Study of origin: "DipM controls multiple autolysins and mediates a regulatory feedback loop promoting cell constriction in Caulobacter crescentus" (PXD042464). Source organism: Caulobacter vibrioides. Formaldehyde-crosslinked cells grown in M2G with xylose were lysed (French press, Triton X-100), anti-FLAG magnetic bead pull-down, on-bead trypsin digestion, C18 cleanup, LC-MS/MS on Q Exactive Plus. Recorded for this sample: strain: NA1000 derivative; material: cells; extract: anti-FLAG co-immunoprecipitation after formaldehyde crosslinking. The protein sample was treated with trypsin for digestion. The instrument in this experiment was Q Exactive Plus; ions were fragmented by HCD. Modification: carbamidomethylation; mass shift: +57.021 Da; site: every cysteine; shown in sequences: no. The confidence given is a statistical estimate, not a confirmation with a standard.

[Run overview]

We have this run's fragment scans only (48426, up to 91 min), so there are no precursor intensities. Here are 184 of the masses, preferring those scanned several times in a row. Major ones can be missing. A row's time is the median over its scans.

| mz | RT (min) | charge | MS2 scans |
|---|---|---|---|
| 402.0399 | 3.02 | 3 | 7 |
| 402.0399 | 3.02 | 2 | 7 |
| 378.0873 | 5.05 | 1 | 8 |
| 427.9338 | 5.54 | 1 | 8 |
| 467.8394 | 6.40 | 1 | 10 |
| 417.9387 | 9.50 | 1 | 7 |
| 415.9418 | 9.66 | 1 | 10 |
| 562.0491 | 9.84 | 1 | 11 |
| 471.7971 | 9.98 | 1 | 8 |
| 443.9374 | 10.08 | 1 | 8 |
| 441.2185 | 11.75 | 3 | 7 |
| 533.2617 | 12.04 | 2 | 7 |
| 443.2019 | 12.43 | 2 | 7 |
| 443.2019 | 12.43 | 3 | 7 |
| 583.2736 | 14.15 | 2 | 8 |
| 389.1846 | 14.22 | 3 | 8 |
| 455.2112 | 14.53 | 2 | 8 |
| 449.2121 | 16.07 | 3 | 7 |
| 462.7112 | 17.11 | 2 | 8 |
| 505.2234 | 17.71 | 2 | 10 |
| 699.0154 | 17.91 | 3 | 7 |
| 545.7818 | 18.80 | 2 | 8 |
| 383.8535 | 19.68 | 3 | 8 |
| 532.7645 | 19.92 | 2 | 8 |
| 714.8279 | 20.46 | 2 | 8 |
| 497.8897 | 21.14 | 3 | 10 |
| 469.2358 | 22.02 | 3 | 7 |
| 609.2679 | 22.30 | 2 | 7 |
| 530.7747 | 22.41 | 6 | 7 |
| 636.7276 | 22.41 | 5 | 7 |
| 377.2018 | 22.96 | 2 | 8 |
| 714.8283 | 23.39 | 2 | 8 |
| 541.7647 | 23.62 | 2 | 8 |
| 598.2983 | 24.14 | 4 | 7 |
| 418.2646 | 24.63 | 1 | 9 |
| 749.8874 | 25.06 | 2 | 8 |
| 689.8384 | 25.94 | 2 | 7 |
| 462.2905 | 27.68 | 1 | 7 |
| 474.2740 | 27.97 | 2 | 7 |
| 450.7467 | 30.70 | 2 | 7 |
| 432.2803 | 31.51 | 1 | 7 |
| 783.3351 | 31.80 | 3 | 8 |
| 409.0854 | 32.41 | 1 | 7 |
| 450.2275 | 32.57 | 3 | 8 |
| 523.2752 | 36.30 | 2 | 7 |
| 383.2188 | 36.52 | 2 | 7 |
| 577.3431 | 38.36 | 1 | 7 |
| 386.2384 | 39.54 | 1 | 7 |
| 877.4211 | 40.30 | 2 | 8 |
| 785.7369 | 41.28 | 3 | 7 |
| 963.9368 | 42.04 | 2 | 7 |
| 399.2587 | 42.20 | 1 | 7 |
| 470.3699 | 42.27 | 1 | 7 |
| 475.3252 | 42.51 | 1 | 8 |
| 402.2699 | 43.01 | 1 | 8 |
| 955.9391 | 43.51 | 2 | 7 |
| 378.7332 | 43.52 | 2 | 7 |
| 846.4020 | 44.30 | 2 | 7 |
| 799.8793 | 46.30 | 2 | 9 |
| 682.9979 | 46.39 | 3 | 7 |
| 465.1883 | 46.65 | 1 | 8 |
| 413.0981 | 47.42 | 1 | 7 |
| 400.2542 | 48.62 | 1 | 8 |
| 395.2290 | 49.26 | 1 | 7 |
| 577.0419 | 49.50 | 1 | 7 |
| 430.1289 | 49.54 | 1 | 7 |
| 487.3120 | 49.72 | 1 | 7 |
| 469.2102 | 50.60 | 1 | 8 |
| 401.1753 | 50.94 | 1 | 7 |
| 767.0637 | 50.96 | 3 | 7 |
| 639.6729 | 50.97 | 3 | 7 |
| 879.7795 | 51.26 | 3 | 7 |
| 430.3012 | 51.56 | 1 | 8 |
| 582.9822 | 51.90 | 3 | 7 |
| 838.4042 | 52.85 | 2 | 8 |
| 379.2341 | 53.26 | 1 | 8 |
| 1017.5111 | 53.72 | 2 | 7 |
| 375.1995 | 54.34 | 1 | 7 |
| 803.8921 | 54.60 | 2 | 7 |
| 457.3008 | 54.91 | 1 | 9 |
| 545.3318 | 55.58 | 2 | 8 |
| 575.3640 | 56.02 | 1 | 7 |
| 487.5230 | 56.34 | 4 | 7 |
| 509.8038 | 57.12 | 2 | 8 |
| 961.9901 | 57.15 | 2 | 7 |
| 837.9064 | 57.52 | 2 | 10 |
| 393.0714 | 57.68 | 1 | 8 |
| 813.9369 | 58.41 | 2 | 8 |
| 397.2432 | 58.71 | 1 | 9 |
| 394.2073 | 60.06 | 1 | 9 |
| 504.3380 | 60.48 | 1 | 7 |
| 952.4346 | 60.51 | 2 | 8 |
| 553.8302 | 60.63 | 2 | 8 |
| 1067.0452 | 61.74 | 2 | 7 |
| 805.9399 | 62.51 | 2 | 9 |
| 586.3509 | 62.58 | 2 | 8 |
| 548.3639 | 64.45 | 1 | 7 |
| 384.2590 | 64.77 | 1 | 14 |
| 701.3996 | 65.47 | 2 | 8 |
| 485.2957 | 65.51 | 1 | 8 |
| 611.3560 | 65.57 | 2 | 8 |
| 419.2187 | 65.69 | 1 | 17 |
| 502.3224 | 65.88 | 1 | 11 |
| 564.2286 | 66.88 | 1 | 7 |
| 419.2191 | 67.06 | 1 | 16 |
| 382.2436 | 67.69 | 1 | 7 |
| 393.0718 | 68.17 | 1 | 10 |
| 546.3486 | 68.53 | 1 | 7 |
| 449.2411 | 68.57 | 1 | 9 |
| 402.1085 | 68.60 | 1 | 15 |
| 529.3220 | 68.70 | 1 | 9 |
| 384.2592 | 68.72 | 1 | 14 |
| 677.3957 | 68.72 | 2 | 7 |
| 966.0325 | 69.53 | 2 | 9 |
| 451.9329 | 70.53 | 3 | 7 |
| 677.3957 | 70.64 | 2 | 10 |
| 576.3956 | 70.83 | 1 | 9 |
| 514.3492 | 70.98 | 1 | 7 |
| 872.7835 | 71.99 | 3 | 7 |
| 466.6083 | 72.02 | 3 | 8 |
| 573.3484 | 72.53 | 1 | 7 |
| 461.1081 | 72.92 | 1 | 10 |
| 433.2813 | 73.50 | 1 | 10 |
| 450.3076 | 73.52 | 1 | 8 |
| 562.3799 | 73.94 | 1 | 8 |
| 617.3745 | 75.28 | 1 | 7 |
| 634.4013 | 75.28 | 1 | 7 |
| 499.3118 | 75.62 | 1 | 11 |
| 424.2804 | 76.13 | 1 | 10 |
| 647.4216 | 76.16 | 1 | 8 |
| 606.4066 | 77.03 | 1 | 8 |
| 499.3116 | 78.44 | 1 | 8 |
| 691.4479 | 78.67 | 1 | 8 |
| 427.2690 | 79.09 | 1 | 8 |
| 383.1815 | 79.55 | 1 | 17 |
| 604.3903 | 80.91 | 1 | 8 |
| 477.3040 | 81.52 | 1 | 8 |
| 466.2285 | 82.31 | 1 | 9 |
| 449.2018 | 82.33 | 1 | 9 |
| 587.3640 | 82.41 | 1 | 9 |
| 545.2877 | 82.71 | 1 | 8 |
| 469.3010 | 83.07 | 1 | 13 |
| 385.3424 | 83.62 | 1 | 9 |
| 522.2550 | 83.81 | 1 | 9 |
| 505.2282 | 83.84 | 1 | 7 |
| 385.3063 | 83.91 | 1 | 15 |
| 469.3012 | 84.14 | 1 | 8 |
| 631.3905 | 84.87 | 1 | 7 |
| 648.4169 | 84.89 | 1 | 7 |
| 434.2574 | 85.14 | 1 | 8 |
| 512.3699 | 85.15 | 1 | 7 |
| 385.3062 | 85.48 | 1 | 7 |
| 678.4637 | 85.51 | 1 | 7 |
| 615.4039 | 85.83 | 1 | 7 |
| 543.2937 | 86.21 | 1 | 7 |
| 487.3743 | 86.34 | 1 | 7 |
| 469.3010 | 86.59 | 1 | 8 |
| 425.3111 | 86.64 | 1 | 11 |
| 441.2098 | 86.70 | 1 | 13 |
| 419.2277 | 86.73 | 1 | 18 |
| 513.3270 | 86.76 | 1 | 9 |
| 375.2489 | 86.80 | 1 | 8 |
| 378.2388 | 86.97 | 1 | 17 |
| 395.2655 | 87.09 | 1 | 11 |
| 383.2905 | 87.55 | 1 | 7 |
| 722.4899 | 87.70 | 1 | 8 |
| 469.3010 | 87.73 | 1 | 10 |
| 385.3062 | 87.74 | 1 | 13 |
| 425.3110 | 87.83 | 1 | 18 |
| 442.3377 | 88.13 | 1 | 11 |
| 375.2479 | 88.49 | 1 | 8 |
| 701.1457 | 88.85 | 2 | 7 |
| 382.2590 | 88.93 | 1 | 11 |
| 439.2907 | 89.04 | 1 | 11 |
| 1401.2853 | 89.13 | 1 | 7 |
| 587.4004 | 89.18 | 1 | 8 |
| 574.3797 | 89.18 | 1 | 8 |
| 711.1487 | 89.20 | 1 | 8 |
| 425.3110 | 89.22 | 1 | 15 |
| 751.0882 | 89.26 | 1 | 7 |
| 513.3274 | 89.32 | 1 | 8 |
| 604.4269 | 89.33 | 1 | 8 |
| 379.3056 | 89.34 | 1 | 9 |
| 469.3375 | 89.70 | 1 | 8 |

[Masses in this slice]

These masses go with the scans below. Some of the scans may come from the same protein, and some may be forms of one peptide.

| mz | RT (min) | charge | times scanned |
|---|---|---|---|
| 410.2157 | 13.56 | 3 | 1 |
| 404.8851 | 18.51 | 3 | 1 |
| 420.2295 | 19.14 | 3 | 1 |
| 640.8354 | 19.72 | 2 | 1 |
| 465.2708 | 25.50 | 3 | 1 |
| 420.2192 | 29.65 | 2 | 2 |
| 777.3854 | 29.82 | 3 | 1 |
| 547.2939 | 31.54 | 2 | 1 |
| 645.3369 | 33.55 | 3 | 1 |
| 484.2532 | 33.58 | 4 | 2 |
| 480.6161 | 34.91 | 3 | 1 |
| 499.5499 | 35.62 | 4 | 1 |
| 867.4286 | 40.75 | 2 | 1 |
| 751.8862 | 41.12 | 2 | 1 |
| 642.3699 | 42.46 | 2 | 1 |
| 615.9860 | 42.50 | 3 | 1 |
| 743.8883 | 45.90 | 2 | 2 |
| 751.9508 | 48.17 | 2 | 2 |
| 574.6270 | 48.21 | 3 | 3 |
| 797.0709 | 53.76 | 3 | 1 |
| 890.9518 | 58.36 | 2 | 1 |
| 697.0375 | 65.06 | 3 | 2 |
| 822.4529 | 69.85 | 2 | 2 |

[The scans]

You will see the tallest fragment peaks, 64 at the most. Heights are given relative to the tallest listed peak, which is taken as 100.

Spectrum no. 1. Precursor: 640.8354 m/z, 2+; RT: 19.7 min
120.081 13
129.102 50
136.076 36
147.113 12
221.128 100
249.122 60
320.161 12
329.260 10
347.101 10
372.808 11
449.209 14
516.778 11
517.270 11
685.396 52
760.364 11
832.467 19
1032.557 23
Ion assignments: 147.113 is y1; 685.396 is y6; 832.467 is y7; 1032.557 is y9; 516.778 is y9++; 249.122 is b2; 320.161 is b3; 449.209 is b4; 129.102 is y1-H2O; 221.128 is a2; 120.081 is F immonium
Leading candidate: TFAEFPKNQAK
How sure: 99%
Source protein: NTF2 superfamily protein (CCNA_02028, A0A0H3C8T1)

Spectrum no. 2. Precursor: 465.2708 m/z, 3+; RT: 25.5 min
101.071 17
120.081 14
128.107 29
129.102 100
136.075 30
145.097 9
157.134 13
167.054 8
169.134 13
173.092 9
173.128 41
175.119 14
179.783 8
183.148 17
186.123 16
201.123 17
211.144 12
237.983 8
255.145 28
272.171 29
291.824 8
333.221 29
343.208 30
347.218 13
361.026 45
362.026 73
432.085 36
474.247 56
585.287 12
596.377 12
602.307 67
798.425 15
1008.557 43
Ion assignments: 175.119 is y1; 272.171 is y2; 343.208 is y3; 474.247 is y4; 602.307 is y5; 798.425 is y7; 1008.557 is y9; 201.123 is b2; 596.377 is b6; 347.218 is b7++; 255.145 is y2-NH3; 585.287 is y5-NH3; 173.128 is a2; 183.148 is int. PL-CO; 186.123 is int. GK; 211.144 is int. PL; 101.071 is Q immonium
Leading candidate: VTGKPLPVQMAPR
How sure: 99%
Source protein: UDP-glucose 4-epimerase (CCNA_02466, A0A0H3CAI7)

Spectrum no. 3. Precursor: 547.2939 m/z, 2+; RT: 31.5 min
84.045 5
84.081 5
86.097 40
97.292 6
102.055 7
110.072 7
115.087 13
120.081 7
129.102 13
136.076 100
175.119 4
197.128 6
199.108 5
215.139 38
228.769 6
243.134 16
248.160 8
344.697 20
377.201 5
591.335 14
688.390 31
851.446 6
Ion assignments: 248.160 is y2; 377.201 is y3; 591.335 is y5; 688.390 is y6; 344.697 is y6++; 851.446 is y7; 243.134 is b2; 129.102 is y1-H2O; 102.055 is a1; 215.139 is a2; 199.108 is int. PT; 84.045 is E-H2O immonium; 84.081 is K-NH3 immonium; 86.097 is L/I immonium; 136.076 is Y immonium
Leading candidate: ELYPTLETK
How sure: 99%
Source protein: tRNA uridine 5-carboxymethylaminomethyl modification enzyme MnmG (mnmG, B8GW33)

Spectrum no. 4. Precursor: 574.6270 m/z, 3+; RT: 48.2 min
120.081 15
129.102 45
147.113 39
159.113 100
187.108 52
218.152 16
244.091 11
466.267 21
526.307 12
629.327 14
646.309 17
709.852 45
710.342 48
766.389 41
Ion assignments: 147.113 is y1; 218.152 is y2; 466.267 is y4; 629.327 is y5; 766.389 is y6; 187.108 is b2; 129.102 is y1-H2O; 646.309 is y10-NH3++; 709.852 is y11-H2O++; 710.342 is y11-NH3++; 159.113 is a2; 244.091 is int. QD; 120.081 is F immonium
Leading candidate: VSVQQDLWHYTFAK
How sure: 90%
Source protein: Citrate lyase beta subunit (CCNA_03094, A0A0H3CAR4)

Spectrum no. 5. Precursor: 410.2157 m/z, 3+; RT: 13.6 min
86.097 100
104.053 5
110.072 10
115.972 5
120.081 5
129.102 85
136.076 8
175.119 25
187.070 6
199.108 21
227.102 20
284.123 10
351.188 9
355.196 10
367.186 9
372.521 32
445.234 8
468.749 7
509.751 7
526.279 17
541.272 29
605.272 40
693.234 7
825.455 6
Ion assignments: 175.119 is y1; 605.272 is y5; 367.186 is y6++; 445.234 is y8++; 509.751 is y9++; 372.521 is y10+++; 541.272 is y5-CH4SO; 825.455 is y8-CH4SO; 187.070 is int. EG; 199.108 is int. PE-CO; 227.102 is int. PE; 284.123 is int. PEG; 86.097 is L/I immonium; 104.053 is M immonium
Leading candidate: LPEGVKPAM[Oxidation]DR
How sure: 99%
Source protein: Large ribosomal subunit protein bL25 (rplY, B8GZU9)

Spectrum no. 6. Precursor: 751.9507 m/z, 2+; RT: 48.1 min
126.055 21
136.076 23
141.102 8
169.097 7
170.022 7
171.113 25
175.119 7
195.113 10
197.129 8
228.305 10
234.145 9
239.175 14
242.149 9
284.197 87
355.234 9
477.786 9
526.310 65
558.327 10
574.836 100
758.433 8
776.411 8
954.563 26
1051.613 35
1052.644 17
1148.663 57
Ion assignments: 234.145 is y2; 558.327 is y5; 758.433 is y7; 954.563 is y9; 477.786 is y9++; 1051.613 is y10; 526.310 is y10++; 1148.663 is y11; 574.836 is y11++; 171.113 is b2; 284.197 is b3; 355.234 is b4; 141.102 is int. AP-CO; 169.097 is int. AP; 195.113 is int. PP; 197.129 is int. PV
Leading candidate: GLLAPPPVVTPQVSK
How sure: 99%
Source protein: Cobaltochelatase subunit CobT (CCNA_00708, A0A0H3C7M1)

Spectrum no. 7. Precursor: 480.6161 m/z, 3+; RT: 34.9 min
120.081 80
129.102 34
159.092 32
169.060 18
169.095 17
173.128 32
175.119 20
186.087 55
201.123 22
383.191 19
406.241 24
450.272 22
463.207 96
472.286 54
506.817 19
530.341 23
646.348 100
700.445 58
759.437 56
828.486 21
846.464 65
Ion assignments: 175.119 is y1; 530.341 is y5; 700.445 is y7; 450.272 is y9++; 506.817 is y10++; 186.087 is b2; 406.241 is y8-NH3++; 169.060 is b2-NH3
Leading candidate: ANELLAQGLAGVKR
How sure: 90%
Source protein: Phosphoglucomutase (CCNA_00083, A0A0H3C2P3)
Probable co-eluting peptide: ISLSSPLSR, charge 2, m/z 480.28; its peaks: 201.123 is b2; 472.286 is y4; 646.348 is y6; 759.437 is y7; 846.464 is y8

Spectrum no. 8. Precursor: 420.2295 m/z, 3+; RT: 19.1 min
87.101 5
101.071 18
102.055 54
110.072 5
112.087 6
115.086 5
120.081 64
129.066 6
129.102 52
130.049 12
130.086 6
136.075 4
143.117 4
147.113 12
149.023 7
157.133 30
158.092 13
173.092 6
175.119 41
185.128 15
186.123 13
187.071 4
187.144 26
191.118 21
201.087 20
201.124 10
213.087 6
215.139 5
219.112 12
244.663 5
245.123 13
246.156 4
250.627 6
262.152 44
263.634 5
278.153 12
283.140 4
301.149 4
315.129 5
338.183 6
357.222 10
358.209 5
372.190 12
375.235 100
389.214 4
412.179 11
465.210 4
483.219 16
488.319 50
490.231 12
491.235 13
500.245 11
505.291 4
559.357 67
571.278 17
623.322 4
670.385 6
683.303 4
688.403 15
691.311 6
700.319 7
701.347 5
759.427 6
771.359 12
Ion assignments: 175.119 is y1; 262.152 is y2; 375.235 is y3; 488.319 is y4; 244.663 is y4++; 559.357 is y5; 688.403 is y6; 759.427 is y7; 186.123 is b2; 301.149 is b3; 372.190 is b4; 500.245 is b5; 250.627 is b5++; 571.278 is b6; 700.319 is b7; 771.359 is b8; 158.092 is y1-NH3; 245.123 is y2-NH3; 357.222 is y3-H2O; 358.209 is y3-NH3; 670.385 is y6-H2O; 283.140 is b3-H2O; 483.219 is b5-NH3; 683.303 is b7-NH3; 157.133 is int. AI-CO; 173.092 is int. AE-CO; 185.128 is int. AI; 187.071 is int. DA; 201.087 is int. AE; 201.124 is int. LS; 315.129 is int. DAQ; 101.071 is Q immonium; 102.055 is E immonium; 112.087 is R-NH3 immonium
Leading candidate: GKDAQAEAILSR
How sure: 99%
Source protein: Glucose/fructose transport protein (CCNA_00857, A0A0H3C6H3)

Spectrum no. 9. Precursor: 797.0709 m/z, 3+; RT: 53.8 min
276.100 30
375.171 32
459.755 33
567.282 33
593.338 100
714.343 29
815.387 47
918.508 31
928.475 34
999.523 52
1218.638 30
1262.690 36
Ion assignments: 567.282 is y5; 714.343 is y6; 815.387 is y7; 928.475 is y8; 999.523 is y9; 593.338 is b6; 918.508 is b9; 459.755 is b9++
Leading candidate: VITHAAPLDASDAQAITFFSDAK
How sure: 90%
Source protein: UDP-3-O-acylglucosamine N-acyltransferase (lpxD, B8GWR3)

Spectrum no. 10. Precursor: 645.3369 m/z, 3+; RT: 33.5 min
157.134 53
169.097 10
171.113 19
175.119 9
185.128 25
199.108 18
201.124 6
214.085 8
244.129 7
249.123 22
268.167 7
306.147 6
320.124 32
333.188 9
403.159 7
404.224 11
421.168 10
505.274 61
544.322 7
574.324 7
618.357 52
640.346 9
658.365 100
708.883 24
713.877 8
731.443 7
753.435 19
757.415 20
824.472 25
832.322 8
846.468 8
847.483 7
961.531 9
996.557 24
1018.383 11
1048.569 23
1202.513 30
Ion assignments: 175.119 is y1; 640.346 is y5; 753.435 is y6; 824.472 is y7; 961.531 is y8; 1048.569 is y9; 574.324 is y10++; 658.365 is y12++; 708.883 is y13++; 757.415 is y14++; 320.124 is b3; 421.168 is b4; 404.224 is y7-NH3++; 403.159 is b4-H2O; 157.134 is int. AI-CO; 169.097 is int. PA; 171.113 is int. AV; 185.128 is int. AI; 199.108 is int. TP; 249.123 is int. FT; 268.167 is int. PAV; 306.147 is int. GFT
Leading candidate: DGFTPTPAVSHAILTHNR
How sure: 99%
Source protein: Phosphoglucomutase (CCNA_00083, A0A0H3C2P3)

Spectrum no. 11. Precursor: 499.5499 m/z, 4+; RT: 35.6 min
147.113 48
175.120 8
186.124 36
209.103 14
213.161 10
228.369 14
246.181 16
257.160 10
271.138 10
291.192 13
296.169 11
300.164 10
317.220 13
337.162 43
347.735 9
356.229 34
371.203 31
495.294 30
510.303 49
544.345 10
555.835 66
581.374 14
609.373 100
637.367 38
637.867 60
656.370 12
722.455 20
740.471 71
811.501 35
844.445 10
Ion assignments: 147.113 is y1; 246.181 is y2; 317.220 is y3; 544.345 is y5; 740.471 is y7; 811.501 is y8; 555.835 is y12++; 637.367 is y13++; 257.160 is b3; 356.229 is b4; 510.303 is b6; 609.373 is b7; 722.455 is b8; 581.374 is a7; 495.294 is parent-NH3++++; 186.124 is int. GK; 213.161 is int. VL; 300.164 is int. GGGK; 637.867 is y13++ isotope
Leading candidate: AGKVPGVLYGGGKAPVNIAVK
How sure: 99%
Source protein: Large ribosomal subunit protein bL25 (rplY, B8GZU9)

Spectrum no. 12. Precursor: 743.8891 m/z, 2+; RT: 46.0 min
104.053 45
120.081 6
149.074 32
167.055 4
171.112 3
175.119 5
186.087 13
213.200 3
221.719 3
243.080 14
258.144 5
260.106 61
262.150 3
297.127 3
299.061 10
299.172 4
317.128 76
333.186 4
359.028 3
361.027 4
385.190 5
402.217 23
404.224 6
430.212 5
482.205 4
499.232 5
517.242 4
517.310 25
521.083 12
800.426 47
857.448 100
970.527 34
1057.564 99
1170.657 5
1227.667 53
Ion assignments: 175.119 is y1; 262.150 is y2; 333.186 is y3; 404.224 is y4; 517.310 is y5; 800.426 is y8; 857.448 is y9; 970.527 is y10; 1057.564 is y11; 1170.657 is y12; 1227.667 is y13; 260.106 is b2; 317.128 is b3; 430.212 is b4; 517.242 is b5; 243.080 is b2-NH3; 499.232 is b5-H2O; 402.217 is a4; 171.112 is int. GI; 186.087 is int. QG; 258.144 is int. GIS; 299.172 is int. QGI; 104.053 is M immonium
Leading candidate: MQGISLGPADLAASR
How sure: 99%
Source protein: Citrate lyase beta subunit (CCNA_03094, A0A0H3CAR4)

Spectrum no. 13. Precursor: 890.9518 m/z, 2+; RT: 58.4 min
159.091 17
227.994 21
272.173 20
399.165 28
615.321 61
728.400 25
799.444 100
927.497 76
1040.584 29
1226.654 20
Ion assignments: 272.173 is y2; 615.321 is y6; 728.400 is y7; 799.444 is y8; 927.497 is y9; 1040.584 is y10; 1226.654 is y11; 399.165 is int. PDW; 159.091 is W immonium
Leading candidate: IGGDPDWLQAISQGAPR
How sure: 90%
Source protein: DUF2059 domain-containing protein (CCNA_02944, A0A0H3CB21)

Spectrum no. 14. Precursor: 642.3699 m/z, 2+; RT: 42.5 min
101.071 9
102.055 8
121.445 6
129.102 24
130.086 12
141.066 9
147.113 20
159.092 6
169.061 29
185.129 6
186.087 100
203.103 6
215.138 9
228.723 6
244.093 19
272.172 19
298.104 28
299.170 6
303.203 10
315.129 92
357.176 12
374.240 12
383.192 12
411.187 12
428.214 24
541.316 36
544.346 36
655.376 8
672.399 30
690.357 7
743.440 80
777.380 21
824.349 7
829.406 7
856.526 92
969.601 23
Against scan 7, the neutral mass is about 156.10 Da lighter. Shared peaks include scan 7's b2. Moved by the same mass: scan 7's y5 to 374.240 (y4 here), y7 to 544.346 (y6 here).
Ion assignments: 147.113 is y1; 303.203 is y3; 374.240 is y4; 544.346 is y6; 672.399 is y7; 743.440 is y8; 856.526 is y9; 969.601 is y10; 186.087 is b2; 315.129 is b3; 428.214 is b4; 129.102 is y1-H2O; 130.086 is y1-NH3; 655.376 is y7-NH3; 541.316 is y11-NH3++; 169.061 is b2-NH3; 298.104 is b3-NH3; 411.187 is b4-NH3; 185.129 is int. LA; 244.093 is int. NE; 299.170 is int. QGL; 357.176 is int. NEL; 101.071 is Q immonium; 102.055 is E immonium
Leading candidate: ANELLAQGLAGVK
How sure: 99%
Source protein: Phosphoglucomutase (CCNA_00083, A0A0H3C2P3)

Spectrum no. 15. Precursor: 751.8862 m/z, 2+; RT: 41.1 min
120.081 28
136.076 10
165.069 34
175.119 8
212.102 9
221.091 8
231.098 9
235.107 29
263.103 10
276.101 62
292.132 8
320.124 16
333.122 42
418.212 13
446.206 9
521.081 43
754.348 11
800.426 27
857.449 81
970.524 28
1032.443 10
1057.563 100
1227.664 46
Relative to scan 12, this peptide measures about 15.99 Da heavier. Shared peaks include scan 12's y1, y8, y9, y10, y11 and y13. Moved by the same mass: scan 12's b2 to 276.101, b3 to 333.122, b4 to 446.206.
Ion assignments: 175.119 is y1; 800.426 is y8; 857.449 is y9; 970.524 is y10; 1057.563 is y11; 1227.664 is y13; 276.101 is b2; 333.122 is b3; 446.206 is b4; 212.102 is b2-CH4SO; 418.212 is a4
Leading candidate: M[Oxidation]QGISLGPADLAASR
How sure: 99%
Source protein: Citrate lyase beta subunit (CCNA_03094, A0A0H3CAR4)

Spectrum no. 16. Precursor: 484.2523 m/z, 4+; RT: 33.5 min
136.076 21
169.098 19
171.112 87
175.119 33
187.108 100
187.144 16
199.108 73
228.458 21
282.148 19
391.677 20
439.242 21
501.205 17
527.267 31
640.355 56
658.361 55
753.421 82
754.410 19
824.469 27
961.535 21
The same neutral mass as scan 10, in a different charge state and at about the same time. Shared peaks include scan 10's y1, y5, y7, y8 and y12++.
Ion assignments: 175.119 is y1; 527.267 is y4; 640.355 is y5; 824.469 is y7; 961.535 is y8; 658.361 is y12++; 439.242 is y12+++
Leading candidate: DGFTPTPAVSHAILTHNR
How sure: 90%
Source protein: Phosphoglucomutase (CCNA_00083, A0A0H3C2P3)

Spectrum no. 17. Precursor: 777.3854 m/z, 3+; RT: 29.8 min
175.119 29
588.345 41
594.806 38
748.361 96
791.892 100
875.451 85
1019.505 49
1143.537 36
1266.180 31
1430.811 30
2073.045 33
Ion assignments: 175.119 is y1; 588.345 is y6; 875.451 is y9; 1019.505 is y11; 791.892 is y18++; 748.361 is b7; 1143.537 is b12
Leading candidate: DGGIKYNPPSGGPAGSDATSAIAAR
How sure: 90%
Source protein: Phosphoglucomutase (CCNA_00083, A0A0H3C2P3)

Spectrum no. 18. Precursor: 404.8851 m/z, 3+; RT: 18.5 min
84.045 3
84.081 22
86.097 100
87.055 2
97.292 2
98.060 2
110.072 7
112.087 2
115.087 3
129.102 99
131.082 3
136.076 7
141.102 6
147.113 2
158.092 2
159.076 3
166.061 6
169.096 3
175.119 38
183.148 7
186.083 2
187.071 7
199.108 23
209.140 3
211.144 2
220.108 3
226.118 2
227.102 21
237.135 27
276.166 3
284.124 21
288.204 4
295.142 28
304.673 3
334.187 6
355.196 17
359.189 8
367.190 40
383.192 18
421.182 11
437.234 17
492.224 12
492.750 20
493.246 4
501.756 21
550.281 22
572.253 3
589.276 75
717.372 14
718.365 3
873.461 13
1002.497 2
Against scan 5, the neutral mass is about 15.99 Da lighter. The peaks in common include that scan's y1. Moved by the same mass, divided by the ion's charge: that scan's y5 to 589.276, y6++ to 359.189, y8++ to 437.234, y9++ to 501.756, y10+++ to 367.190.
Ion assignments: 175.119 is y1; 421.182 is y3; 492.224 is y4; 589.276 is y5; 295.142 is y5++; 717.372 is y6; 359.189 is y6++; 873.461 is y8; 437.234 is y8++; 1002.497 is y9; 501.756 is y9++; 550.281 is y10++; 367.190 is y10+++; 211.144 is b2; 158.092 is y1-NH3; 572.253 is y5-NH3; 492.750 is y9-H2O++; 493.246 is y9-NH3++; 183.148 is a2; 141.102 is int. PA-CO; 159.076 is int. EG-CO; 169.096 is int. PA; 187.071 is int. EG; 199.108 is int. PE-CO; 227.102 is int. PE; 284.124 is int. PEG; 383.192 is int. PEGV; 84.045 is E-H2O immonium; 84.081 is K-NH3 immonium; 86.097 is L/I immonium; 112.087 is R-NH3 immonium
Leading candidate: LPEGVKPAMDR
How sure: 99%
Source protein: Large ribosomal subunit protein bL25 (rplY, B8GZU9)

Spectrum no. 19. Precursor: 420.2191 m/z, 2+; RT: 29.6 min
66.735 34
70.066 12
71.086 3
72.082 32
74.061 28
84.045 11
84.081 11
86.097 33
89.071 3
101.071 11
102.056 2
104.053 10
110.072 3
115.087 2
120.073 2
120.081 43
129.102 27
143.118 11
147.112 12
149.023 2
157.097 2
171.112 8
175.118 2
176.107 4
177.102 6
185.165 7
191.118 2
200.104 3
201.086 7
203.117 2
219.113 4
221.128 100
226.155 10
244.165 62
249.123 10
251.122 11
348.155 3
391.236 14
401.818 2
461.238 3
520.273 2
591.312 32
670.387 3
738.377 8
Compared with scan 1, the neutral mass is about 441.23 Da lighter. The peaks in common include scan 1's b2 and y1. Shifted by that mass: scan 1's y6 to 244.165 (y2 here), y7 to 391.236 (y3 here), y9 to 591.312 (y5 here).
Ion assignments: 147.112 is y1; 244.165 is y2; 391.236 is y3; 520.273 is y4; 591.312 is y5; 738.377 is y6; 249.123 is b2; 129.102 is y1-H2O; 226.155 is y2-H2O; 74.061 is a1; 221.128 is a2; 191.118 is int. FA-CO; 201.086 is int. AE; 219.113 is int. FA; 348.155 is int. FAE; 70.066 is P immonium; 84.045 is E-H2O immonium; 84.081 is K-NH3 immonium; 102.056 is E immonium; 120.081 is F immonium
Leading candidate: TFAEFPK
How sure: 99%
Source protein: NTF2 superfamily protein (CCNA_02028, A0A0H3C8T1)

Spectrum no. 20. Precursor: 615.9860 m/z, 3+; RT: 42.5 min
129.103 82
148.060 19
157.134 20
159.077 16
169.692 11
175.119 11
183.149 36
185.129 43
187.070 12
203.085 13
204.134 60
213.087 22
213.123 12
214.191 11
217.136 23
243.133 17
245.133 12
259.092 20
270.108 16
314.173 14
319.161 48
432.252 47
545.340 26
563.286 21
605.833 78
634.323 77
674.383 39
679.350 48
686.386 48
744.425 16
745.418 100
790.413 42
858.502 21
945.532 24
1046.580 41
Ion assignments: 204.134 is y2; 319.161 is y3; 563.286 is y5; 634.323 is y6; 790.413 is y8; 686.386 is b6; 129.103 is y1-H2O; 214.191 is a2; 270.108 is int. PDG; 314.173 is int. LEA
Leading candidate: KILEAMPDGTGVAMIDGK
How sure: 90%
Source protein: Citrate lyase beta subunit (CCNA_03094, A0A0H3CAR4)
Probable co-eluting peptide: LATSLAELGVTR, charge 2, m/z 615.86; its peaks: 175.119 is y1; 185.129 is b2; 545.340 is y5; 674.383 is y6; 745.418 is y7; 858.502 is y8; 945.532 is y9; 1046.580 is y10

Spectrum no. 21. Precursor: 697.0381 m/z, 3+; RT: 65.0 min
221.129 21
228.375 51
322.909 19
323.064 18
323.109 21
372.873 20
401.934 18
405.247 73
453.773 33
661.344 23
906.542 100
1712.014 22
Ion assignments: 405.247 is y7++; 906.542 is y8; 453.773 is y8++; 221.129 is a2
Leading candidate: TFEQFLSTASAPPPDLIVR
How sure: 60%
Not ruled out: other (confidence 40%)
Source protein: Isoprenyl transferase (uppS, Q9A707), if the peptide is right

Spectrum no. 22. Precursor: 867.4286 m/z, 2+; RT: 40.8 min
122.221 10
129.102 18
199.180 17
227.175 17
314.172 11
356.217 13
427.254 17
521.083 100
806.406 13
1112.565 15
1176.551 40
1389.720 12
Ion assignments: 806.406 is y8; 1176.551 is y12; 227.175 is b2; 356.217 is b3; 427.254 is b4; 129.102 is y1-H2O; 199.180 is a2; 314.172 is int. LEA
Leading candidate: ILEAMPDGTGVAM[Oxidation]IDGK
How sure: 90%
Source protein: Citrate lyase beta subunit (CCNA_03094, A0A0H3CAR4)

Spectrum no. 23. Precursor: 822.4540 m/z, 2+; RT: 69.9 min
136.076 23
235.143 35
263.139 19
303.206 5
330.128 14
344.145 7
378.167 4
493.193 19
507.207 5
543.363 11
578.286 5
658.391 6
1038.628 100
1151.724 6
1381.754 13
Ion assignments: 543.363 is y5; 658.391 is y6; 1038.628 is y10; 1151.724 is y11; 1381.754 is y13; 263.139 is b2; 378.167 is b3; 493.193 is b4; 235.143 is a2; 330.128 is int. VDD; 344.145 is int. DDL; 136.076 is Y immonium
Leading candidate: YVDDLPAVIDIAAIR
How sure: 90%
Source protein: Phosphoglucomutase (CCNA_00083, A0A0H3C2P3)

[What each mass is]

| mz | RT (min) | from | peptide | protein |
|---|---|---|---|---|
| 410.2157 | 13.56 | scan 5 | LPEGVKPAM[Oxidation]DR | rplY |
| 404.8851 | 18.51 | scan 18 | LPEGVKPAMDR | rplY |
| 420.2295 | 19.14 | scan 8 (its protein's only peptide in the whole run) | GKDAQAEAILSR | Glucose/fructose transport protein (A0A0H3C6H3) (rests on one peptide) |
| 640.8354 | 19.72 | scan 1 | TFAEFPKNQAK | NTF2 superfamily protein (A0A0H3C8T1) |
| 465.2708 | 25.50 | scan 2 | VTGKPLPVQMAPR | UDP-glucose 4-epimerase (A0A0H3CAI7) |
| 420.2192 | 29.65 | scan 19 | TFAEFPK | NTF2 superfamily protein (A0A0H3C8T1) |
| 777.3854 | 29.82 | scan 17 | DGGIKYNPPSGGPAGSDATSAIAAR | Phosphoglucomutase (A0A0H3C2P3) |
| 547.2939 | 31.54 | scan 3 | ELYPTLETK | mnmG |
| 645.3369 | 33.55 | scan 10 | DGFTPTPAVSHAILTHNR | Phosphoglucomutase (A0A0H3C2P3) |
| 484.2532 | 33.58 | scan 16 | DGFTPTPAVSHAILTHNR | Phosphoglucomutase (A0A0H3C2P3) |
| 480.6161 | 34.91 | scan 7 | ANELLAQGLAGVKR | Phosphoglucomutase (A0A0H3C2P3) |
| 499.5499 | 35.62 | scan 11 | AGKVPGVLYGGGKAPVNIAVK | rplY |
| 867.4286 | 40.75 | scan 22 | ILEAMPDGTGVAM[Oxidation]IDGK | Citrate lyase beta subunit (A0A0H3CAR4) |
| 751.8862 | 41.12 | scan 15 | M[Oxidation]QGISLGPADLAASR | Citrate lyase beta subunit (A0A0H3CAR4) |
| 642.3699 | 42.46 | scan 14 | ANELLAQGLAGVK | Phosphoglucomutase (A0A0H3C2P3) |
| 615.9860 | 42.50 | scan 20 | KILEAMPDGTGVAMIDGK | Citrate lyase beta subunit (A0A0H3CAR4) |
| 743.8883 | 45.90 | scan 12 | MQGISLGPADLAASR | Citrate lyase beta subunit (A0A0H3CAR4) |
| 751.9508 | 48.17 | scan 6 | GLLAPPPVVTPQVSK | Cobaltochelatase subunit CobT (A0A0H3C7M1) |
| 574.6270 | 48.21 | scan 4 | VSVQQDLWHYTFAK | Citrate lyase beta subunit (A0A0H3CAR4) |
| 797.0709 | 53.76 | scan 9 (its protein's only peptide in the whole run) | VITHAAPLDASDAQAITFFSDAK | lpxD (rests on one peptide) |
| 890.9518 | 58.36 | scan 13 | IGGDPDWLQAISQGAPR | DUF2059 domain-containing protein (A0A0H3CB21) |
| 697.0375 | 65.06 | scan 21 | TFEQFLSTASAPPPDLIVR (uncertain) | uppS, if the peptide is right |
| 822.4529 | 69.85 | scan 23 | YVDDLPAVIDIAAIR | Phosphoglucomutase (A0A0H3C2P3) |

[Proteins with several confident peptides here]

- Scans 1 and 19: 2 peptides of NTF2 superfamily protein (CCNA_02028, A0A0H3C8T1). These scans cover residues 54-64 of its 110 residues.
- Scans 4, 12, 15, 20 and 22: 4 peptides of Citrate lyase beta subunit (CCNA_03094, A0A0H3CAR4). These scans cover residues 179-193, 221-234 and 302-319 of its 352 residues.
- Scans 5, 11 and 18: 2 peptides of Large ribosomal subunit protein bL25 (rplY, B8GZU9). These scans cover residues 25-45 and 165-175 of its 197 residues.
- Scans 7, 10, 14, 16, 17 and 23: 5 peptides of Phosphoglucomutase (CCNA_00083, A0A0H3C2P3). These scans cover residues 114-131, 151-189 and 208-222 of its 546 residues.